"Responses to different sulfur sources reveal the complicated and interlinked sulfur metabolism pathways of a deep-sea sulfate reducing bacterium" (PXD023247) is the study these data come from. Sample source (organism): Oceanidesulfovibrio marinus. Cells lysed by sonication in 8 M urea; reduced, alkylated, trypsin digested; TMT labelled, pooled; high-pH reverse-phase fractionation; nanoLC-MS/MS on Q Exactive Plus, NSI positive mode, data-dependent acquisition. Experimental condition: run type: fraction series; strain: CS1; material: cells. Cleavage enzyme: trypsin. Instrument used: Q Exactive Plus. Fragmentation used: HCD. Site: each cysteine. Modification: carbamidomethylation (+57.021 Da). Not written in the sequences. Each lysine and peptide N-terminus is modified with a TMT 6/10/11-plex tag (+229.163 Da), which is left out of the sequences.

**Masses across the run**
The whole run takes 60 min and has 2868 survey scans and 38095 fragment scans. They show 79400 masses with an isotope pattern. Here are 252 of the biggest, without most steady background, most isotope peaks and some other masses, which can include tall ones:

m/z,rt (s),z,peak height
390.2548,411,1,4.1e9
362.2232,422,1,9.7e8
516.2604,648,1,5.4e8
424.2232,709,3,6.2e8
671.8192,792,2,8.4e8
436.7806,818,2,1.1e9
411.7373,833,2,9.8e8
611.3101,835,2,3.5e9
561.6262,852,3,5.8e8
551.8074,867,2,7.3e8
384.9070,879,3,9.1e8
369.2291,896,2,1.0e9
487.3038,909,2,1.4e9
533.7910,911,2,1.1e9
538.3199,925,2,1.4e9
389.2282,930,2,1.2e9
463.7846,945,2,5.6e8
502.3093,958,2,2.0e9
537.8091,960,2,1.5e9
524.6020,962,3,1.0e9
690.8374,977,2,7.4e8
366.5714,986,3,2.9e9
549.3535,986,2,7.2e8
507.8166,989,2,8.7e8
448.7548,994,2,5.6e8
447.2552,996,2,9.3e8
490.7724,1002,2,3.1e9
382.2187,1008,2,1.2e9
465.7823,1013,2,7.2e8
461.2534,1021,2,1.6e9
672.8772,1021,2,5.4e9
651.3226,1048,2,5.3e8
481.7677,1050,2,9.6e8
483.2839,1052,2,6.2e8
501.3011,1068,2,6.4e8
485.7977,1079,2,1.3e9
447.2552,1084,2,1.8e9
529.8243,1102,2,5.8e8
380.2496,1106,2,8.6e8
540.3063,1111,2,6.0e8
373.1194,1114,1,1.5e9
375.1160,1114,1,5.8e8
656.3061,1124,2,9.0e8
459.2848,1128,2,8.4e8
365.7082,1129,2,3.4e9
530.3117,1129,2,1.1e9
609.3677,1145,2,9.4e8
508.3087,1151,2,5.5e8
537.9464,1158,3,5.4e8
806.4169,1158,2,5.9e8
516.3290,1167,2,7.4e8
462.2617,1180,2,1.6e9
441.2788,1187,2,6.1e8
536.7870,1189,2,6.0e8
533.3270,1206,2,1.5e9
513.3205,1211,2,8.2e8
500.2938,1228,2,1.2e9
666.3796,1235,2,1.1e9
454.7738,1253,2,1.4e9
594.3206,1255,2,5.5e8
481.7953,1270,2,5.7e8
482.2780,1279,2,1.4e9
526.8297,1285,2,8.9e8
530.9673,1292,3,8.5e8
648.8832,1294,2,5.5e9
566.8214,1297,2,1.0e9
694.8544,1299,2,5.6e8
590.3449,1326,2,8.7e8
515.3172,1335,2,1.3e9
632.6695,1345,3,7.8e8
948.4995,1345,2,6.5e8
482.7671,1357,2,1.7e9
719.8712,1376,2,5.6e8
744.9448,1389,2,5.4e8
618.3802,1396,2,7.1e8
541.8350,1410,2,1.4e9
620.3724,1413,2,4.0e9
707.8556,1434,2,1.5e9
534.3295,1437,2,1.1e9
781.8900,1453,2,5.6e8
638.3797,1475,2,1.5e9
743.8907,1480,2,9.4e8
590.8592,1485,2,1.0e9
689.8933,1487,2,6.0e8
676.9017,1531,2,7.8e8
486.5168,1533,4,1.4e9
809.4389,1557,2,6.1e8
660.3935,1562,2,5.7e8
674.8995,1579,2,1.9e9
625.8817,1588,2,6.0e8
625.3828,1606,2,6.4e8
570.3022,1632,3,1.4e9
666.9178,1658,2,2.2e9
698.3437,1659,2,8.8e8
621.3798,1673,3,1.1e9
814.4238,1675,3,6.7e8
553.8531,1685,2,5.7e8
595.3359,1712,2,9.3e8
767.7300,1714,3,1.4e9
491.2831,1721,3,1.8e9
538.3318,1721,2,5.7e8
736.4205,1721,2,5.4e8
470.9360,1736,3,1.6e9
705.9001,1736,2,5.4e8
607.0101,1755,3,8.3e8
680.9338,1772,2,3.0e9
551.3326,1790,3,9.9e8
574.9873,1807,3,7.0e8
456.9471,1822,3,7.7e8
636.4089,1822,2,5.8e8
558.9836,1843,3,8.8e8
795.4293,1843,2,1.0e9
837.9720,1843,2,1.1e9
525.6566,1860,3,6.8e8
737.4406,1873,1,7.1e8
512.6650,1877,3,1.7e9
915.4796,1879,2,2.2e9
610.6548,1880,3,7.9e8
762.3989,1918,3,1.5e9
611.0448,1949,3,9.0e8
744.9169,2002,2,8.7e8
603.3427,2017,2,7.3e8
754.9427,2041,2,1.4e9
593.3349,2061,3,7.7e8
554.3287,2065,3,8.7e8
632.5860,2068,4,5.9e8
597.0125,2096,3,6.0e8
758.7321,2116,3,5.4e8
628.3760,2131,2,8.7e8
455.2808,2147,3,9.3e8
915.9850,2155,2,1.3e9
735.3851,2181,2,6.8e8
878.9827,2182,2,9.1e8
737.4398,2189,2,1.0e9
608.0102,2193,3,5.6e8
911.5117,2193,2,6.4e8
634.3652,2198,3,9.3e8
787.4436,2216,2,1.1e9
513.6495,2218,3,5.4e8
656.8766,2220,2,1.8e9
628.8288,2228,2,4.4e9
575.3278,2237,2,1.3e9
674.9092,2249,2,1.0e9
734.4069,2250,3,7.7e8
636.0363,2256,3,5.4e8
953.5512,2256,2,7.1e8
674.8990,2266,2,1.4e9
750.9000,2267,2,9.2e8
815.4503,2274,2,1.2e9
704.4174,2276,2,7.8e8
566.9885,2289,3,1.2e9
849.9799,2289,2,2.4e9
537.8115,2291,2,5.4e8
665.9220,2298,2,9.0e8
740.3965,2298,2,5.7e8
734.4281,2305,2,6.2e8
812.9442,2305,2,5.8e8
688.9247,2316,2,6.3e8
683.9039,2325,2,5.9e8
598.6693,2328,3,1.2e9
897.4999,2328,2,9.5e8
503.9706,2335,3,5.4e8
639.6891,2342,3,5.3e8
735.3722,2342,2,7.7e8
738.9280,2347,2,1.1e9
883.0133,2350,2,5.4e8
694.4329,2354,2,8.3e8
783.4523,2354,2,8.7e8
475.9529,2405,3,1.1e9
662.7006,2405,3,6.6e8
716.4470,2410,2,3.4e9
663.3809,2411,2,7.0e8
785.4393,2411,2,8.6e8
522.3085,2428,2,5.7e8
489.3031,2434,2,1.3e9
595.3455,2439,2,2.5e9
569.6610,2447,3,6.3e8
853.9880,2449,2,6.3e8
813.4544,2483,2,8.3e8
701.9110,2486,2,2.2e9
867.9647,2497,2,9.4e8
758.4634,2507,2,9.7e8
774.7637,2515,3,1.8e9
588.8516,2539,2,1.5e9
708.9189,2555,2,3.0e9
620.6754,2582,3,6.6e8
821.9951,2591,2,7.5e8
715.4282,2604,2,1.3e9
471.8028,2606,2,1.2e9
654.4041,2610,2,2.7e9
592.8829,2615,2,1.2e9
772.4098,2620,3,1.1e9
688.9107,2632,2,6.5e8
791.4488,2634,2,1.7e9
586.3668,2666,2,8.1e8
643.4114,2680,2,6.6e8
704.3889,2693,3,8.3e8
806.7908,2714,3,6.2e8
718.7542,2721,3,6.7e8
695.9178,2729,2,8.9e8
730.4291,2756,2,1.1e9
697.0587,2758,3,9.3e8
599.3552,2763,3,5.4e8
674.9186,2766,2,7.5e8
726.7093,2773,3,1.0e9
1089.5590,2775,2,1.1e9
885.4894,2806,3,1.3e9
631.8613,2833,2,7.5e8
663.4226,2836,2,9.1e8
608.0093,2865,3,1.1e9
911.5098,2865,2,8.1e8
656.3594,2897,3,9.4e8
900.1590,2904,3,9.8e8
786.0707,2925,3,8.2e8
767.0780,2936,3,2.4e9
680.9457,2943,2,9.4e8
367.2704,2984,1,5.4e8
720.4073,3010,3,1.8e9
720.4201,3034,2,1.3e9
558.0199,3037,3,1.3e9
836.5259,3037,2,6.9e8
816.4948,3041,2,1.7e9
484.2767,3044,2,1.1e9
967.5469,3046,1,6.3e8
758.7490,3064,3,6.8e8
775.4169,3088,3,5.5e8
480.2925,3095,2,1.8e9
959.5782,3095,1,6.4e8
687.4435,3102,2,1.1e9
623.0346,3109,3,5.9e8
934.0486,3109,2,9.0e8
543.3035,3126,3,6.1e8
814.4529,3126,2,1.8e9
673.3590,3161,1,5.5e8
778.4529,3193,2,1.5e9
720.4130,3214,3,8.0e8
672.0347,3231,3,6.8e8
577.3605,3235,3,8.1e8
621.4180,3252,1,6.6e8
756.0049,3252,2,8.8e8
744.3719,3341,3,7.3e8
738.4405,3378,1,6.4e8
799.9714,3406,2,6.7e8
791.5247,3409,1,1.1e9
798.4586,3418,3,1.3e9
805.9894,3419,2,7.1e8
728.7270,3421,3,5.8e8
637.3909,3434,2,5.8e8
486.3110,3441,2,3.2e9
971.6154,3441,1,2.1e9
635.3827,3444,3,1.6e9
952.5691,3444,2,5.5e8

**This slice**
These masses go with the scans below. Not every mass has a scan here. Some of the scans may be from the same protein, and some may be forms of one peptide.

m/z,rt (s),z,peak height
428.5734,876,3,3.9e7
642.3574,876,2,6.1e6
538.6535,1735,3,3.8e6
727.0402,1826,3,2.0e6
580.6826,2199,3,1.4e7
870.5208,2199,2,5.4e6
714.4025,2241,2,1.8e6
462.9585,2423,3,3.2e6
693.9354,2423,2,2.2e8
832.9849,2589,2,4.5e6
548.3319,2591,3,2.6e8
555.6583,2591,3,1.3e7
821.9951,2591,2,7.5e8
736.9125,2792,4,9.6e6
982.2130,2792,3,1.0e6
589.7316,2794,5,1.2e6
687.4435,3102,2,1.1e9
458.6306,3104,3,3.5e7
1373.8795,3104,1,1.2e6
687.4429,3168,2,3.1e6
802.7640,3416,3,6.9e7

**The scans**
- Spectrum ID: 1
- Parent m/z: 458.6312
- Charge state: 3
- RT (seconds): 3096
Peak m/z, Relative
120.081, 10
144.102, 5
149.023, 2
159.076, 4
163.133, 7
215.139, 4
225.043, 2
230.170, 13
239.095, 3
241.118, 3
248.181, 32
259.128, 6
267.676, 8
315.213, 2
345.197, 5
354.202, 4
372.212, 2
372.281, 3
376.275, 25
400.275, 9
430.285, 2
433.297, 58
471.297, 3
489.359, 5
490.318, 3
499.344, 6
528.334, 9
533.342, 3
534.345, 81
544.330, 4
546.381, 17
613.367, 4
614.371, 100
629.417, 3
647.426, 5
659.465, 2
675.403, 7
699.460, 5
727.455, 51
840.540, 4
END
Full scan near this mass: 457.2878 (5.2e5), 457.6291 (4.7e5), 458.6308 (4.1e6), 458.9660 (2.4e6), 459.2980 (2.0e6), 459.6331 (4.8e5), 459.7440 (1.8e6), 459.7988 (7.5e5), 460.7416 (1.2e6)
Fragment matches: y(1) +K = 376.275 | y(2) +G = 433.297 | y(3) +T = 534.345 | y(3)(2+) = 267.676 | y(4) +I = 647.426 | b(2) +GI = 400.275 | b(3) +V = 499.344 | b(4) +D = 614.371 | b(5) +L = 727.455 | b(6) +I = 840.540 | y(4)-H2O = 629.417 | y(4)-H2O(2+) = 315.213 | a(2) = 372.281 | a(5) = 699.460 | internal TG = 159.076 | internal IT = 215.139 | whole tag = 230.170
Interpretation: GIVDLITGK
Certainty: secure, 99%
Close rivals: none
From: Elongation factor G (fusA, A0A6P1ZH09)

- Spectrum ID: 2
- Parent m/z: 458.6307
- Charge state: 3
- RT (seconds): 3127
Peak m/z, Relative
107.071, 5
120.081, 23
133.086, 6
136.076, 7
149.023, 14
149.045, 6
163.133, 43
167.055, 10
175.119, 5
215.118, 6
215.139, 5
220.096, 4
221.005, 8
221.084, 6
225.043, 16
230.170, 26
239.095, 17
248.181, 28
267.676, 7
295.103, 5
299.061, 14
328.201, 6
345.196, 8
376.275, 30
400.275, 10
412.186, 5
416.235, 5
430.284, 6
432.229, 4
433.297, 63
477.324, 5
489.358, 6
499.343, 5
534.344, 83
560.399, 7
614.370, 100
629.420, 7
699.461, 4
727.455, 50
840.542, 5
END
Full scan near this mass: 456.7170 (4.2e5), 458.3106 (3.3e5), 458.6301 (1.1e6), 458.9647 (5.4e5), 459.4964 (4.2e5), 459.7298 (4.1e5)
The same precursor as scan 1. The peaks in common include that scan's b(3), b(4), b(5), b(6), y(1), y(2), y(3) and y(3)(2+).
Fragment matches: y(1) +K = 376.275 | y(2) +G = 433.297 | y(3) +T = 534.344 | y(3)(2+) = 267.676 | b(2) +GI = 400.275 | b(3) +V = 499.343 | b(4) +D = 614.370 | b(5) +L = 727.455 | b(6) +I = 840.542 | y(4)-H2O = 629.420 | a(5) = 699.461 | internal IT = 215.139 | whole tag = 230.170
Interpretation: GIVDLITGK
Certainty: secure, 99%
Close rivals: none
From: Elongation factor G (fusA, A0A6P1ZH09)

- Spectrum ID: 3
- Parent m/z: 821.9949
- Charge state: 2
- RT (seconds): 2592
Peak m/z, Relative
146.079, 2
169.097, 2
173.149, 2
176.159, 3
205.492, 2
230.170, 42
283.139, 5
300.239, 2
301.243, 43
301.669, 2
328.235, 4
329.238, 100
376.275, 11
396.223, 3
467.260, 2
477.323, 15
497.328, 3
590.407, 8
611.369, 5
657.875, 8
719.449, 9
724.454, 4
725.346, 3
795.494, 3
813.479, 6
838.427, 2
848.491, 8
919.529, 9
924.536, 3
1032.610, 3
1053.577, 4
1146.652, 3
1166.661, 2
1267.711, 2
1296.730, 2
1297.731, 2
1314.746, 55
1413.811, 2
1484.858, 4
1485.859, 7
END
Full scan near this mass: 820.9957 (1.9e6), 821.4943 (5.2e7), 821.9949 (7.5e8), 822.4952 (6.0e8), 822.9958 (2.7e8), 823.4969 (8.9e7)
Fragment matches: y(1) +K = 376.275 | y(2) +T = 477.323 | y(3) +I = 590.407 | y(4) +E = 719.449 | y(5) +E = 848.491 | y(6) +A = 919.529 | y(7) +L = 1032.610 | y(8) +N = 1146.652 | y(10) +PA = 1314.746 | y(10)(2+) = 657.875 | b(1) +V = 329.238 | b(3) +PA = 497.328 | b(4) +N = 611.369 | b(5) +L = 724.454 | b(6) +A = 795.494 | b(7) +E = 924.536 | b(8) +E = 1053.577 | b(9) +I = 1166.661 | b(10) +T = 1267.711 | y(10)-H2O = 1296.730 | a(1) = 301.243 | parent-NH3(2+) = 813.479 | internal PA = 169.097 | internal PAN = 283.139 | internal PANL = 396.223 | internal PANLA = 467.260 | whole tag = 230.170 | y(10)-H2O iso1 = 1297.731
Interpretation: VPANLAEEITK
Certainty: secure, 99%
Close rivals: none
From: Elongation factor G (fusA, A0A6P1ZH09)

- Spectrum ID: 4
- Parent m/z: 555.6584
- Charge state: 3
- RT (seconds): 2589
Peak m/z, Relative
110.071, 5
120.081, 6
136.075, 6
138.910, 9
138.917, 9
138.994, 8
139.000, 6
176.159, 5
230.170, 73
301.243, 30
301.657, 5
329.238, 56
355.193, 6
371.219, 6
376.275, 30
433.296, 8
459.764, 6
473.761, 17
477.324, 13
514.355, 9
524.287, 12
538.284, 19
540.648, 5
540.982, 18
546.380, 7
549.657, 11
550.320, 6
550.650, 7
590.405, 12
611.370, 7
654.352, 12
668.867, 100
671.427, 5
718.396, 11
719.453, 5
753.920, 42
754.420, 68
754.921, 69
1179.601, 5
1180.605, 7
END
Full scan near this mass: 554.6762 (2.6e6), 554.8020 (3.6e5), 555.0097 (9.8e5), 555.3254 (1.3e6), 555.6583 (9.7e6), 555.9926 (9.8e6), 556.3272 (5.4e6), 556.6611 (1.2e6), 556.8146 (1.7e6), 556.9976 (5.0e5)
Against scan 3, this peptide measures about 21.98 Da heavier. Recurring here: that scan's b(1), b(4), y(1), y(2), y(3) and y(4). Moved by the same mass, divided by the ion's charge: that scan's y(10)(2+) to 668.867.
Fragment matches: y(1) +K = 376.275 | y(2) +T = 477.324 | y(3) +I = 590.405 | y(4) +E = 719.453 | y(10)(2+) = 668.867 | b(1) +V = 329.238 | b(4) +PAN = 611.370 | a(1) = 301.243 | parent-H2O(3+) = 549.657 | whole tag = 230.170
Interpretation: VPANLAEEITK, carrying a sodium ion in place of a proton (+21.982 Da) at an undetermined site
Certainty: probable, 90%
Close rivals: none
From: Elongation factor G (fusA, A0A6P1ZH09)

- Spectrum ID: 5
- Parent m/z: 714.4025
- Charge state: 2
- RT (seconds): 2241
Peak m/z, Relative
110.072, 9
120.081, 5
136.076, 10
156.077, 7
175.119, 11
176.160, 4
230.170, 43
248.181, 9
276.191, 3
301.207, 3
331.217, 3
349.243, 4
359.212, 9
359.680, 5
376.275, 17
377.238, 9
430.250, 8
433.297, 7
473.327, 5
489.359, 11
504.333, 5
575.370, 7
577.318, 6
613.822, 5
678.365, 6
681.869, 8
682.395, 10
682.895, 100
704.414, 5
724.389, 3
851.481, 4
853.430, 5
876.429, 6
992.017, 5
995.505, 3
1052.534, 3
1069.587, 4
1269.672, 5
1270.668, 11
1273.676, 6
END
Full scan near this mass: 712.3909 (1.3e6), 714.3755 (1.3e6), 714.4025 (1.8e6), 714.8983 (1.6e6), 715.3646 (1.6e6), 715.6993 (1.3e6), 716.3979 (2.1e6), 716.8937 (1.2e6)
Fragment matches: y(1) +K = 376.275 | y(2) +G = 433.297 | y(3) +A = 504.333 | y(4) +A = 575.370 | y(5) +E = 704.414 | y(6) +F = 851.481 | y(8) +AF = 1069.587 | b(1) +E = 359.212 | b(2) +A = 430.250 | b(3) +F = 577.318 | b(4) +F = 724.389 | b(5) +E = 853.430 | b(7) +AA = 995.505 | b(8) +G = 1052.534 | a(1) = 331.217 | Imm-F = 120.081 | whole tag = 230.170
Interpretation: EAFFEAAGK
Certainty: secure, 99%
Close rivals: none
From: histidine kinase (DQK91_01155, A0A6P1ZMP8)

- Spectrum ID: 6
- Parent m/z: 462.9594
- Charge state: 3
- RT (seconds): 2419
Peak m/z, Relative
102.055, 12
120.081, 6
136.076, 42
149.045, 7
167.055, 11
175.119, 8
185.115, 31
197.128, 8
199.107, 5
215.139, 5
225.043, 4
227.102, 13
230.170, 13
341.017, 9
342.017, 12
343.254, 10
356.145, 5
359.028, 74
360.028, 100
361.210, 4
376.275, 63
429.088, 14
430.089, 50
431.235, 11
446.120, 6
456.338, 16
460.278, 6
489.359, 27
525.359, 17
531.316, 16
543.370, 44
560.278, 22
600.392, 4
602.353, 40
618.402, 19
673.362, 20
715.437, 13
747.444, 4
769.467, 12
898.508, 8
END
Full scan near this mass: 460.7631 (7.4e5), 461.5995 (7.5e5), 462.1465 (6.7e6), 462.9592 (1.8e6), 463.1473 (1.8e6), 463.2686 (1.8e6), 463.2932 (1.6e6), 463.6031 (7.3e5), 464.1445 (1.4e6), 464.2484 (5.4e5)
Fragment matches: y(1) +K = 376.275 | y(2) +I = 489.359 | y(3) +E = 618.402 | y(4) +E = 747.444 | b(1) +L = 343.254 | b(2) +L = 456.338 | b(3) +S = 543.370 | b(5) +PE = 769.467 | b(6) +E = 898.508 | y(3)-H2O = 600.392 | b(3)-H2O = 525.359 | internal PEE = 356.145 | Imm-E = 102.055 | whole tag = 230.170
Interpretation: LLSPEEIK
Certainty: secure, 99%
Close rivals: none
From: ATP-dependent Clp protease ATP-binding subunit ClpX (clpX, A0A6P1ZF81)
Probably co-isolated: MVAAILEQQR (3+, m/z 463.27): y(1) = 175.119 | y(3) = 431.235 | b(2) = 460.278 | b(3) = 531.316 | y(4) = 560.278 | b(4) = 602.353 | y(5) = 673.362 | b(5) = 715.437

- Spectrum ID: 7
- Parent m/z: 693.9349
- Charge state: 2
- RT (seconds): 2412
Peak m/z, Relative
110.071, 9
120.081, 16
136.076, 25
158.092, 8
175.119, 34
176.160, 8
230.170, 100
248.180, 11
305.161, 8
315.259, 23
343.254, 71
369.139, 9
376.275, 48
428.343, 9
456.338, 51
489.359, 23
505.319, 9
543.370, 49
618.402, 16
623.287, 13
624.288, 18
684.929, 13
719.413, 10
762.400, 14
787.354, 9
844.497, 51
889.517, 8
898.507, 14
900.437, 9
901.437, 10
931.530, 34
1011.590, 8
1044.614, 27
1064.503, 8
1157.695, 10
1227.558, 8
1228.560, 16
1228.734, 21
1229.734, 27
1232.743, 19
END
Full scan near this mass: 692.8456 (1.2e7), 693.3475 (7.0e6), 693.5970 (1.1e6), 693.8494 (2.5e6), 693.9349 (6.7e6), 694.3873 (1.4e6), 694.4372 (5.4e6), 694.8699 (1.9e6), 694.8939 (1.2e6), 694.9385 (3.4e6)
The same neutral mass as scan 6, in a different charge state and at about the same time. Shared peaks include that scan's b(1), b(2), b(3), b(6), y(1), y(2) and y(3).
Fragment matches: y(1) +K = 376.275 | y(2) +I = 489.359 | y(3) +E = 618.402 | y(5) +PE = 844.497 | y(6) +S = 931.530 | y(7) +L = 1044.614 | b(1) +L = 343.254 | b(2) +L = 456.338 | b(3) +S = 543.370 | b(6) +PEE = 898.507 | b(7) +I = 1011.590 | a(1) = 315.259 | a(2) = 428.343 | parent-H2O(2+) = 684.929 | whole tag = 230.170
Interpretation: LLSPEEIK
Certainty: secure, 99%
Close rivals: none
From: ATP-dependent Clp protease ATP-binding subunit ClpX (clpX, A0A6P1ZF81)

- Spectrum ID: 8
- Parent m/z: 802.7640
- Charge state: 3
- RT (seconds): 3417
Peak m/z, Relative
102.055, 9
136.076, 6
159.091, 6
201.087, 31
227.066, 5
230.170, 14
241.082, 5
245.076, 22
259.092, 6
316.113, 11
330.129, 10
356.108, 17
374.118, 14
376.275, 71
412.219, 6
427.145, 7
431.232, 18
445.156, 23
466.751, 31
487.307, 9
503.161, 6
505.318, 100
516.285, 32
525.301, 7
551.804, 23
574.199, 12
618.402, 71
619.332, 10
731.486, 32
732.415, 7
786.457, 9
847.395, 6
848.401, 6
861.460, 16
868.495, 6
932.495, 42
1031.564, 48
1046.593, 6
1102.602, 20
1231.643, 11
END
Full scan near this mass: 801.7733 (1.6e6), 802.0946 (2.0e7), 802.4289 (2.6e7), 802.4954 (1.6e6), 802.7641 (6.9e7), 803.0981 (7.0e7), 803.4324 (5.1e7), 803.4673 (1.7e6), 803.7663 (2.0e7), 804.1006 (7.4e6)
Fragment matches: y(1) +K = 376.275 | y(2) +E = 505.318 | y(3) +L = 618.402 | y(4) +L = 731.486 | y(7) +DEA = 1046.593 | b(3) +LEM(ox) = 619.332 | b(4) +L = 732.415 | b(5) +E = 861.460 | b(6) +A = 932.495 | b(7) +V = 1031.564 | b(8) +A = 1102.602 | b(9) +E = 1231.643 | y(2)-H2O = 487.307 | b(6)-CH4SO = 868.495 | internal EA = 201.087 | internal ED-H2O = 227.066 | internal EE-H2O = 241.082 | internal ED = 245.076 | internal EE = 259.092 | internal DEA = 316.113 | internal AEE = 330.129 | internal EED-H2O = 356.108 | internal EED = 374.118 | internal AEED = 445.156 | internal EEDE = 503.161 | Imm-E = 102.055 | whole tag = 230.170
Interpretation: LEM(ox)LEAVAEEDEALLEK
Certainty: secure, 99%
Close rivals: none
From: Elongation factor G (fusA, A0A6P1ZH09)

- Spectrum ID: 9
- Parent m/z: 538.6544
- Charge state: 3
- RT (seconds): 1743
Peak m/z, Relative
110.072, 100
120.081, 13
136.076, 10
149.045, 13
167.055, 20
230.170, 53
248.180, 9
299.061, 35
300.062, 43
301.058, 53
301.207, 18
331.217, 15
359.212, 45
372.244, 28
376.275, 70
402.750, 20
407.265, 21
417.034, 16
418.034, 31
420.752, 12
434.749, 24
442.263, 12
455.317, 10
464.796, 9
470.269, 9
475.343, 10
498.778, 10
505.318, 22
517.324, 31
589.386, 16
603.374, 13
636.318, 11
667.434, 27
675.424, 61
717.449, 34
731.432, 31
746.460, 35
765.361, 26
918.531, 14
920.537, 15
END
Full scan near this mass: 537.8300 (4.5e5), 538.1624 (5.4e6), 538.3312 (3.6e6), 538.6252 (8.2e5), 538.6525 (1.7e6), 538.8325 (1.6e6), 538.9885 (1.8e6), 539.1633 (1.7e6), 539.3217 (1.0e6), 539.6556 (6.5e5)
Fragment matches: y(1) +K = 376.275 | y(2) +E = 505.318 | y(4) +GL = 675.424 | y(5) +A = 746.460 | y(6)(2+) +H = 442.263 | b(3) +M(ox)LL = 603.374 | b(4) +Q = 731.432 | b(5)(2+) +H = 434.749 | b(6)(2+) +A = 470.269 | b(7)(2+) +G = 498.778 | b(4)-CH4SO = 667.434 | parent-CH4SO(3+) = 517.324 | Imm-H = 110.072 | whole tag = 230.170
Interpretation: M(ox)LLQHAGLEK
Certainty: secure, 99%
Close rivals: none
From: 3-oxoacyl-[acyl-carrier-protein] synthase 2 (fabF, A0A6P1ZNP1)

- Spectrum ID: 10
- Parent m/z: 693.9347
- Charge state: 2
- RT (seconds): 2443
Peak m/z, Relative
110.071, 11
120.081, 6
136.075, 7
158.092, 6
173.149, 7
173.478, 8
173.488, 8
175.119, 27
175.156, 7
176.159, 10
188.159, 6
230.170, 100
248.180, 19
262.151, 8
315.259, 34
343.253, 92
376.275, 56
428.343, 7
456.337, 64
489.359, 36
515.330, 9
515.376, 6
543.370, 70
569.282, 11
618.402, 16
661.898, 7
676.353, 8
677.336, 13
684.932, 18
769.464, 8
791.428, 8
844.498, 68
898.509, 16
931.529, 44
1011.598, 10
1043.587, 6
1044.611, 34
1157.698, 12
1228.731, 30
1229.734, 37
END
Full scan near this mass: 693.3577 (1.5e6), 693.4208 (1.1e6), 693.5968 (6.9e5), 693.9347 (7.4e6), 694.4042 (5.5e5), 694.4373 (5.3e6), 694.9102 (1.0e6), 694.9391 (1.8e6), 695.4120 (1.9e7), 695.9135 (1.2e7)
Same precursor as scan 7. Shared peaks include that scan's b(6), b(7), y(1), y(2), y(3), y(5), y(6) and y(7).
Fragment matches: y(1) +K = 376.275 | y(2) +I = 489.359 | y(3) +E = 618.402 | y(5) +PE = 844.498 | y(6) +S = 931.529 | y(7) +L = 1044.611 | b(1) +L = 343.253 | b(2) +L = 456.337 | b(3) +S = 543.370 | b(5) +PE = 769.464 | b(6) +E = 898.509 | b(7) +I = 1011.598 | a(1) = 315.259 | a(2) = 428.343 | a(3) = 515.376 | parent-H2O(2+) = 684.932 | whole tag = 230.170
Interpretation: LLSPEEIK
Certainty: secure, 99%
Close rivals: none
From: ATP-dependent Clp protease ATP-binding subunit ClpX (clpX, A0A6P1ZF81)

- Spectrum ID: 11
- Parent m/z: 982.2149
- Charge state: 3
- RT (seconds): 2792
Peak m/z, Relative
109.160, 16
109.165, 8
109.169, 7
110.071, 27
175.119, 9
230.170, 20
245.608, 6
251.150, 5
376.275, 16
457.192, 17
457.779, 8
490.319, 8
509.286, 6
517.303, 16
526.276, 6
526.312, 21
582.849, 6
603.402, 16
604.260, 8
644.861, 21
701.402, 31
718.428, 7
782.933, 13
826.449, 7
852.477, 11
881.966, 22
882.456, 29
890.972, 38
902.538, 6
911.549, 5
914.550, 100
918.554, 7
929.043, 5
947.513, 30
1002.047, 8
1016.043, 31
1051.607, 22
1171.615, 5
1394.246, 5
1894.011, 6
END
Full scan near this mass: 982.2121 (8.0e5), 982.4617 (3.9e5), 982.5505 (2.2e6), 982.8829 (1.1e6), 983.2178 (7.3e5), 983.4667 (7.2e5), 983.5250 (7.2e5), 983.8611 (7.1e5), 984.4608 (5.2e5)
Fragment matches: y(1) +K = 376.275 | y(2) +N = 490.319 | y(3) +L = 603.402 | y(4) +D = 718.428 | y(6) +PV = 914.550 | y(6)(2+) = 457.779 | y(7) +H = 1051.607 | y(7)(2+) = 526.312 | y(8)(2+) +I = 582.849 | b(4) = 902.538 | b(5)(2+) +D = 509.286 | b(8)(2+) +LSA = 644.861 | b(9)(2+) +I = 701.402 | b(10)(2+) +Y = 782.933 | b(11)(2+) +S = 826.449 | b(12)(2+) +E = 890.972 | b(13) +I = 1894.011 | b(13)(2+) = 947.513 | b(14)(2+) +H = 1016.043 | b(17)(2+) +PVD = 1171.615 | y(7)-H2O(2+) = 517.303 | b(12)-H2O(2+) = 881.966 | b(12)-NH3(2+) = 882.456 | internal IH = 251.150 | Imm-H = 110.071 | whole tag = 230.170
Interpretation: KAEDDLSAIYSEIHPVDLNK
Certainty: secure, 99%
Close rivals: none
From: ATP-dependent Clp protease ATP-binding subunit ClpX (clpX, A0A6P1ZF81)

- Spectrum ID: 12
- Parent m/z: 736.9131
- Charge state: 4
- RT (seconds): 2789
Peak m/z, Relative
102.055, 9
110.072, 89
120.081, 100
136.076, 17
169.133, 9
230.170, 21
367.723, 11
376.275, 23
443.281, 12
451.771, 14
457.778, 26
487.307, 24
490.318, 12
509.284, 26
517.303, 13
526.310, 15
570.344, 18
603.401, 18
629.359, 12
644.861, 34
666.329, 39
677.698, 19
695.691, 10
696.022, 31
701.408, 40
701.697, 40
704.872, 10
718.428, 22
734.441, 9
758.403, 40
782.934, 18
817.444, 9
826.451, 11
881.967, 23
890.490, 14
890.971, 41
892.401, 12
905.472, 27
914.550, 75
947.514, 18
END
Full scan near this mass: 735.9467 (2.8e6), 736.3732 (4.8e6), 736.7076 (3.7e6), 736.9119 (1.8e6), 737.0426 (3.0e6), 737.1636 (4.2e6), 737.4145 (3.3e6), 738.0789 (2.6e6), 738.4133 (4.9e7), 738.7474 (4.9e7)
Same neutral mass as scan 11, in a different charge state and at about the same time. Recurring here: that scan's b(13)(2+), y(1), y(2), y(3), y(4), y(6), y(6)(2+) and y(7)(2+).
Fragment matches: y(1) +K = 376.275 | y(2) +N = 490.318 | y(3) +L = 603.401 | y(4) +D = 718.428 | y(6) +PV = 914.550 | y(6)(2+) = 457.778 | y(7)(2+) +H = 526.310 | b(4)(2+) = 451.771 | b(5)(2+) +D = 509.284 | b(8)(2+) +LSA = 644.861 | b(9)(2+) +I = 701.408 | b(10)(2+) +Y = 782.934 | b(11)(2+) +S = 826.451 | b(12)(2+) +E = 890.971 | b(13)(2+) +I = 947.514 | b(14)(3+) +H = 677.698 | y(7)-H2O(2+) = 517.303 | b(11)-H2O(2+) = 817.444 | b(12)-H2O(2+) = 881.967 | Imm-E = 102.055 | Imm-H = 110.072 | Imm-Y = 136.076 | whole tag = 230.170
Interpretation: KAEDDLSAIYSEIHPVDLNK
Certainty: secure, 99%
Close rivals: none
From: ATP-dependent Clp protease ATP-binding subunit ClpX (clpX, A0A6P1ZF81)

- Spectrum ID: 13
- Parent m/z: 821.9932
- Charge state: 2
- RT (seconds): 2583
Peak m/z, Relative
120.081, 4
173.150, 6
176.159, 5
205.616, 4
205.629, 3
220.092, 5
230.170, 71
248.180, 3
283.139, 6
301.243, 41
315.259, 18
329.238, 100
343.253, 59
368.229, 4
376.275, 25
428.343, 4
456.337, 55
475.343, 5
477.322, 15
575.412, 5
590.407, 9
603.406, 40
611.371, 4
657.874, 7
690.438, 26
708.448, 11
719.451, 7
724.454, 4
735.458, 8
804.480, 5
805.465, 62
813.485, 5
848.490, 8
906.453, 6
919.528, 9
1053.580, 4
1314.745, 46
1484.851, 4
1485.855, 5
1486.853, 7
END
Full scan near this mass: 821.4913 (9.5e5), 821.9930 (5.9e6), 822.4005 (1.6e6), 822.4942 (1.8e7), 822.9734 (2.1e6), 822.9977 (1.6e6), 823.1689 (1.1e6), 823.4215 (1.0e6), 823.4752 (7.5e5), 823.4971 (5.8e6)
The same precursor as scan 3 and at about the same time. Recurring here: that scan's y(1), y(2), y(3), y(4), y(5), y(6), y(10) and y(10)(2+).
Fragment matches: y(1) +K = 376.275 | y(2) +T = 477.322 | y(3) +I = 590.407 | y(4) +E = 719.451 | y(5) +E = 848.490 | y(6) +A = 919.528 | y(10) = 1314.745 | y(10)(2+) = 657.874 | b(1) +V = 329.238 | b(4) +PAN = 611.371 | b(5) +L = 724.454 | b(8) +AEE = 1053.580 | a(1) = 301.243 | parent-NH3(2+) = 813.485 | internal PAN = 283.139 | whole tag = 230.170
Interpretation: VPANLAEEITK
Certainty: secure, 99%
Close rivals: none
From: Elongation factor G (fusA, A0A6P1ZH09)

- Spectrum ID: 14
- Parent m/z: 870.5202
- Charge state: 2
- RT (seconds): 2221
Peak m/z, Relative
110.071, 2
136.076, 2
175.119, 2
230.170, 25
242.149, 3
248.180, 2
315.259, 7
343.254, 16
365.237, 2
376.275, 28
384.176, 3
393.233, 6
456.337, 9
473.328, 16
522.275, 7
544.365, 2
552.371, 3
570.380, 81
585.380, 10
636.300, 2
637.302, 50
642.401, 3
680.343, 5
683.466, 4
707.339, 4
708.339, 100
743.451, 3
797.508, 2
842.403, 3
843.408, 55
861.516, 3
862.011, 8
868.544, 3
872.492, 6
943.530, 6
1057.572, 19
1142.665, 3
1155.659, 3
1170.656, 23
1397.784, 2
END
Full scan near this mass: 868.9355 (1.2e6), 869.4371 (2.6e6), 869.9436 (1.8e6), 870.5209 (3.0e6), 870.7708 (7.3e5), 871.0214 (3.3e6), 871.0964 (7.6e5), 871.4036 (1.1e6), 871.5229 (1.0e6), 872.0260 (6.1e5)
Fragment matches: y(1) +K = 376.275 | y(2) +P = 473.328 | y(3) +P = 570.380 | y(4) +I = 683.466 | y(5) +N = 797.508 | y(6) +A = 868.544 | y(9) +GTE = 1155.659 | y(11) +IE = 1397.784 | b(1) +I = 343.254 | b(2) +I = 456.337 | b(3) +E = 585.380 | b(4) +G = 642.401 | b(5) +T = 743.451 | b(6) +E = 872.492 | b(7) +A = 943.530 | b(8) +N = 1057.572 | b(9) +I = 1170.656 | y(3)-H2O = 552.371 | a(1) = 315.259 | a(9) = 1142.665 | parent-H2O(2+) = 861.516 | parent-NH3(2+) = 862.011 | whole tag = 230.170
Interpretation: IIEGTEANIPPK
Certainty: secure, 99%
Close rivals: none
From: ATP-dependent Clp protease ATP-binding subunit ClpX (clpX, A0A6P1ZF81)

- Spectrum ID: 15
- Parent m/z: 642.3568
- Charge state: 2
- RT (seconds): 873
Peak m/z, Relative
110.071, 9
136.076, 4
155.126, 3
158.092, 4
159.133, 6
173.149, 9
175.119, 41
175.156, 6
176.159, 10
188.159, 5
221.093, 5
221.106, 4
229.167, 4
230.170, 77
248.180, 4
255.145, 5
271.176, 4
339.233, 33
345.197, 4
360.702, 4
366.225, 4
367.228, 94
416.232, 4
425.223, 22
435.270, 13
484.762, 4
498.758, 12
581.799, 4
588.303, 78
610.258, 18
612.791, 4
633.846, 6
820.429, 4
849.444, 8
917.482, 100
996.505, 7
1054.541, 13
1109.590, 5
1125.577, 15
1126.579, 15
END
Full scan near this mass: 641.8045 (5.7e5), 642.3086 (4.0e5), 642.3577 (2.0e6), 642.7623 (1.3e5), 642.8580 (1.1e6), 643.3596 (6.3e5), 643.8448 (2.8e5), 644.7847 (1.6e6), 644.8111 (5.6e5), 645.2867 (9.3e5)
Fragment matches: y(1) +R = 175.119 | y(3) +FI = 435.270 | y(6) +QQE = 820.429 | y(7) +P = 917.482 | b(1) +H = 367.228 | b(4)(2+) +PQQ = 360.702 | b(5) +E = 849.444 | b(5)(2+) = 425.223 | b(6) +F = 996.505 | b(6)(2+) = 498.758 | b(7) +I = 1109.590 | y(1)-NH3 = 158.092 | y(2)-NH3 = 271.176 | a(1) = 339.233 | parent-NH3(2+) = 633.846 | Imm-H = 110.071 | whole tag = 230.170
Interpretation: HPQQEFIR
Certainty: secure, 99%
Close rivals: none
From: ATP-dependent Clp protease ATP-binding subunit ClpX (clpX, A0A6P1ZF81)

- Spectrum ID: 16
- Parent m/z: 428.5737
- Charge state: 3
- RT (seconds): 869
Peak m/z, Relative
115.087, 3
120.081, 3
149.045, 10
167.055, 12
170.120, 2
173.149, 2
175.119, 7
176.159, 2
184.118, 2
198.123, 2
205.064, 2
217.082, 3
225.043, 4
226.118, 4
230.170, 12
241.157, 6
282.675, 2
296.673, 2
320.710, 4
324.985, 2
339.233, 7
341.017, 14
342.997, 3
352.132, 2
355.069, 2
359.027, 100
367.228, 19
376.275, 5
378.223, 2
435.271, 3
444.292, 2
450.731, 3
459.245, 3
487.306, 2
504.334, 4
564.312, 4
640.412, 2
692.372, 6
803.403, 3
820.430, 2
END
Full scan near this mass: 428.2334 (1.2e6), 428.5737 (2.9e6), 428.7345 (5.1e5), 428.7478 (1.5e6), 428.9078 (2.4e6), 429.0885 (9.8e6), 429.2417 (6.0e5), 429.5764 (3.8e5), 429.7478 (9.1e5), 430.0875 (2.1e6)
The same neutral mass as scan 15, in a different charge state and at about the same time. Shared peaks include scan 15's b(1), y(1), y(3) and y(6).
Fragment matches: y(1) +R = 175.119 | y(3) +FI = 435.271 | y(4) +E = 564.312 | y(5) +Q = 692.372 | y(6) +Q = 820.430 | y(7)(2+) +P = 459.245 | b(1) +H = 367.228 | b(1)(2+) = 184.118 | b(3)(2+) +PQ = 296.673 | y(6)-NH3 = 803.403 | y(7)-NH3(2+) = 450.731 | a(1) = 339.233 | Imm-F = 120.081 | whole tag = 230.170
Interpretation: HPQQEFIR
Certainty: secure, 99%
Close rivals: none
From: ATP-dependent Clp protease ATP-binding subunit ClpX (clpX, A0A6P1ZF81)

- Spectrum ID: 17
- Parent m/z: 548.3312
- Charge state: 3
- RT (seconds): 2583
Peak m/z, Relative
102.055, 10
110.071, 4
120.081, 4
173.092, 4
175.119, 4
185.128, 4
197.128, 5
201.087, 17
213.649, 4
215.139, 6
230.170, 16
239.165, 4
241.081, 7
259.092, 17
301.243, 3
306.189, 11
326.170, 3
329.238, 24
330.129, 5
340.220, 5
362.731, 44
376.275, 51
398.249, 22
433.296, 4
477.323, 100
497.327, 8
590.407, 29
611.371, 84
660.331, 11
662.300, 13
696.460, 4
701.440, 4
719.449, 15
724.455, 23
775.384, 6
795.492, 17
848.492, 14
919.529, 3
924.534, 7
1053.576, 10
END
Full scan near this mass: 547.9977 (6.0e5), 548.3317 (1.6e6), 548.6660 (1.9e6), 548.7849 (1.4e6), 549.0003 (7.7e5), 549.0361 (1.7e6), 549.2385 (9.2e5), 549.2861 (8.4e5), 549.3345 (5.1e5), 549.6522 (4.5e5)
Same neutral mass as scan 13, at another charge and at about the same time. Shared peaks include scan 13's b(5), b(8), y(1), y(2), y(3), y(4), y(5) and y(6).
Fragment matches: y(1) +K = 376.275 | y(2) +T = 477.323 | y(2)(2+) = 239.165 | y(3) +I = 590.407 | y(4) +E = 719.449 | y(5) +E = 848.492 | y(6) +A = 919.529 | b(1) +V = 329.238 | b(3) +PA = 497.327 | b(4) +N = 611.371 | b(5) +L = 724.455 | b(6) +A = 795.492 | b(7) +E = 924.534 | b(8) +E = 1053.576 | y(4)-H2O = 701.440 | a(1) = 301.243 | a(5) = 696.460 | internal AE-CO = 173.092 | internal LA = 185.128 | internal IT-H2O = 197.128 | internal AE = 201.087 | internal IT = 215.139 | internal EE-H2O = 241.081 | internal EE = 259.092 | internal AEE = 330.129 | Imm-E = 102.055 | whole tag = 230.170
Interpretation: VPANLAEEITK
Certainty: secure, 99%
Close rivals: none
From: Elongation factor G (fusA, A0A6P1ZH09)

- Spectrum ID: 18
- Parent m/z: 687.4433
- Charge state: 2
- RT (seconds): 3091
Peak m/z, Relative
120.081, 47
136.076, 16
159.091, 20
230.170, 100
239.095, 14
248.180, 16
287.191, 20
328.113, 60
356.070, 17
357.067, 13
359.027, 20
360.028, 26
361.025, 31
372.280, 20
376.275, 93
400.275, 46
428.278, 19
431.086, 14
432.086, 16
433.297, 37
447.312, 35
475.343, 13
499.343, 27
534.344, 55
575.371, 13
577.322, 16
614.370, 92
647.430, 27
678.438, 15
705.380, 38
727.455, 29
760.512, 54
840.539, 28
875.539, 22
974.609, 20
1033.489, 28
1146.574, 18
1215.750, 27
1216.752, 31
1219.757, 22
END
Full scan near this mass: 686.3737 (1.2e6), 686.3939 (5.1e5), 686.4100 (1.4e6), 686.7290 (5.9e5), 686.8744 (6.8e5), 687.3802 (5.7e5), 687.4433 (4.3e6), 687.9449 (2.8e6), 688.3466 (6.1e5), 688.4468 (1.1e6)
Same neutral mass as scan 1, at another charge and at about the same time. The peaks in common include scan 1's b(3), b(4), b(5), b(6), y(1), y(2), y(3) and y(4).
Fragment matches: y(1) +K = 376.275 | y(2) +G = 433.297 | y(3) +T = 534.344 | y(4) +I = 647.430 | y(5) +L = 760.512 | y(6) +D = 875.539 | y(7) +V = 974.609 | b(1) +G = 287.191 | b(2) +I = 400.275 | b(3) +V = 499.343 | b(4) +D = 614.370 | b(5) +L = 727.455 | b(6) +I = 840.539 | a(2) = 372.280 | parent-H2O(2+) = 678.438 | whole tag = 230.170
Interpretation: GIVDLITGK
Certainty: secure, 99%
Close rivals: none
From: Elongation factor G (fusA, A0A6P1ZH09)

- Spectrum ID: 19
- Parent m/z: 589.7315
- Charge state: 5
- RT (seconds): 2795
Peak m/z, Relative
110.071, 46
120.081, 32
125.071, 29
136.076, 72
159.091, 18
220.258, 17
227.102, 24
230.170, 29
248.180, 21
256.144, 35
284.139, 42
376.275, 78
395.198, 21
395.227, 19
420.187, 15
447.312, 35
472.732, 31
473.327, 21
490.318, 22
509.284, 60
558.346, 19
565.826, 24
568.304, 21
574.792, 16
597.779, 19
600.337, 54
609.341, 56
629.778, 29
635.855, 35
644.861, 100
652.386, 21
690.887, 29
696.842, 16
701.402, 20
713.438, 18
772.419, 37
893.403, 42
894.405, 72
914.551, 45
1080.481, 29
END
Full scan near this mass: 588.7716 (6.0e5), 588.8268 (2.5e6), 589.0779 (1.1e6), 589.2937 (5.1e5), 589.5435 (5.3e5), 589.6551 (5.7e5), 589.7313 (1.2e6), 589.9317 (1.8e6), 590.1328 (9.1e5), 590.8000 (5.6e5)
The same neutral mass as scan 11, in a different charge state and at about the same time. Recurring here: scan 11's b(5)(2+), b(8)(2+), b(9)(2+), y(1), y(2) and y(6).
Fragment matches: y(1) +K = 376.275 | y(2) +N = 490.318 | y(6) = 914.551 | y(10)(2+) = 690.887 | y(11)(2+) +Y = 772.419 | b(5)(2+) = 509.284 | b(6)(2+) +L = 565.826 | b(7)(2+) +S = 609.341 | b(8)(2+) +A = 644.861 | b(9)(2+) +I = 701.402 | b(7)-H2O(2+) = 600.337 | b(8)-H2O(2+) = 635.855 | Imm-H = 110.071 | Imm-Y = 136.076 | whole tag = 230.170
Interpretation: KAEDDLSAIYSEIHPVDLNK
Certainty: probable, 90%
Close rivals: none
From: ATP-dependent Clp protease ATP-binding subunit ClpX (clpX, A0A6P1ZF81)

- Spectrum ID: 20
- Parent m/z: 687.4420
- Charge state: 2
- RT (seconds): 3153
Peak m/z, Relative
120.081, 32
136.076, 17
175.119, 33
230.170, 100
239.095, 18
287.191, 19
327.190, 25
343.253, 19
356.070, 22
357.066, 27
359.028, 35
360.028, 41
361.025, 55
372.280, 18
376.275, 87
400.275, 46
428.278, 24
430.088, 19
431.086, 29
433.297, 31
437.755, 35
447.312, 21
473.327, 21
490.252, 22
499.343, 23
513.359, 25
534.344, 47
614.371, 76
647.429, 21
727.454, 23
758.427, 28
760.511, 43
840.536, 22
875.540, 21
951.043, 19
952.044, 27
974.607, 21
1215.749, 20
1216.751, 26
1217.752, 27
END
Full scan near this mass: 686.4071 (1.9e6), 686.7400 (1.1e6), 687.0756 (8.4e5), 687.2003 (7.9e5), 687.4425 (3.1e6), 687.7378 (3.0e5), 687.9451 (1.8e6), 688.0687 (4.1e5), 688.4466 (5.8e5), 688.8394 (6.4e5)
The same neutral mass as scan 2, at another charge and at about the same time. The peaks in common include that scan's b(2), b(3), b(4), b(5), b(6), y(1), y(2) and y(3).
Fragment matches: y(1) +K = 376.275 | y(2) +G = 433.297 | y(3) +T = 534.344 | y(4) +I = 647.429 | y(5) +L = 760.511 | y(6) +D = 875.540 | y(7) +V = 974.607 | b(1) +G = 287.191 | b(2) +I = 400.275 | b(3) +V = 499.343 | b(4) +D = 614.371 | b(5) +L = 727.454 | b(6) +I = 840.536 | a(2) = 372.280 | whole tag = 230.170
Interpretation: GIVDLITGK
Certainty: secure, 99%
Close rivals: none
From: Elongation factor G (fusA, A0A6P1ZH09)

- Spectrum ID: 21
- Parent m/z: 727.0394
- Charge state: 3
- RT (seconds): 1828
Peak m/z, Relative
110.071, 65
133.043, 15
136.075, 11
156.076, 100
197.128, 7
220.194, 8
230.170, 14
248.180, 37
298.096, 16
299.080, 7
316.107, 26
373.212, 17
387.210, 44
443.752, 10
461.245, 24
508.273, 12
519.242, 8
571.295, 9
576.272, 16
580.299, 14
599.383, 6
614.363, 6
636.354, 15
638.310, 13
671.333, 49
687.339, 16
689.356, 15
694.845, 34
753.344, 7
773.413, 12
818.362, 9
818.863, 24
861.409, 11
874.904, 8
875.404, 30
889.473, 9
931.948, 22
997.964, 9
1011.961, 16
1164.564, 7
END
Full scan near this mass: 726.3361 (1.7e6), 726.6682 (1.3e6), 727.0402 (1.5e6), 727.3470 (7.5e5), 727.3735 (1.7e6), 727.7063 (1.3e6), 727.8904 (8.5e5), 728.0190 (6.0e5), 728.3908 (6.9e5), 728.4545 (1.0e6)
Fragment matches: y(5) = 461.245 | y(6) +N(deam) = 576.272 | y(7) +I = 689.356 | y(9) +TV = 889.473 | y(12) +SGM = 1164.564 | b(4) = 636.354 | b(5) +H = 773.413 | b(5)(2+) = 387.210 | b(6)(2+) +I = 443.752 | b(7)(2+) +E = 508.273 | b(9)(2+) +SG = 580.299 | y(14)-H2O(2+) = 694.845 | b(9)-H2O(2+) = 571.295 | b(11)-H2O(2+) = 687.339 | Imm-H = 110.071 | Imm-Y = 136.075 | whole tag = 230.170
Interpretation: VYSGHIESGMTVIN(deam)GATGR
Certainty: secure, 98%
Close rivals: none
From: Elongation factor G (fusA, A0A6P1ZH09)

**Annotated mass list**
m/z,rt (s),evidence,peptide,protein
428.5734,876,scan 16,HPQQEFIR,clpX
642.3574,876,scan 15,HPQQEFIR,clpX
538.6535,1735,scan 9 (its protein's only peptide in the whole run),M(ox)LLQHAGLEK,fabF (rests on one peptide)
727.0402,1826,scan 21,VYSGHIESGMTVIN(deam)GATGR,fusA
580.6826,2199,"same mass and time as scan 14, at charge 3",IIEGTEANIPPK,clpX
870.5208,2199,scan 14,IIEGTEANIPPK,clpX
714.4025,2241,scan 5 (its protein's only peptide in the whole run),EAFFEAAGK,histidine kinase (A0A6P1ZMP8) (rests on one peptide)
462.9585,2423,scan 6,LLSPEEIK,clpX
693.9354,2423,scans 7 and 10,LLSPEEIK,clpX
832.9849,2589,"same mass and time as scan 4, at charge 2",VPANLAEEITK with a sodium ion in place of a proton (+21.982 Da); the site is not settled,fusA
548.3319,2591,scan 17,VPANLAEEITK,fusA
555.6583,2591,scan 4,"VPANLAEEITK, carrying a sodium ion in place of a proton (+21.982 Da) at an undetermined site",fusA
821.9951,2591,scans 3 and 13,VPANLAEEITK,fusA
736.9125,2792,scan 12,KAEDDLSAIYSEIHPVDLNK,clpX
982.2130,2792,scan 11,KAEDDLSAIYSEIHPVDLNK,clpX
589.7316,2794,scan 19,KAEDDLSAIYSEIHPVDLNK,clpX
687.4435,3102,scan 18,GIVDLITGK,fusA
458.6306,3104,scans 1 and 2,GIVDLITGK,fusA
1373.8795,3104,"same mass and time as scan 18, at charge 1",GIVDLITGK,fusA
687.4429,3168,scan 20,GIVDLITGK,fusA
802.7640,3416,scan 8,LEM(ox)LEAVAEEDEALLEK,fusA

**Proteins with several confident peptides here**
- Scans 1, 2, 3, 4, 8, 13, 17, 18, 20 and 21: 4 peptides of Elongation factor G (fusA, A0A6P1ZH09). These scans cover residues 174-182, 213-229, 331-349 and 679-689 of its 693 residues.
- Scans 6, 7, 10, 11, 12, 14, 15, 16 and 19: 4 peptides of ATP-dependent Clp protease ATP-binding subunit ClpX (clpX, A0A6P1ZF81). These scans cover residues 60-67, 212-223, 228-235 and 274-293 of its 421 residues.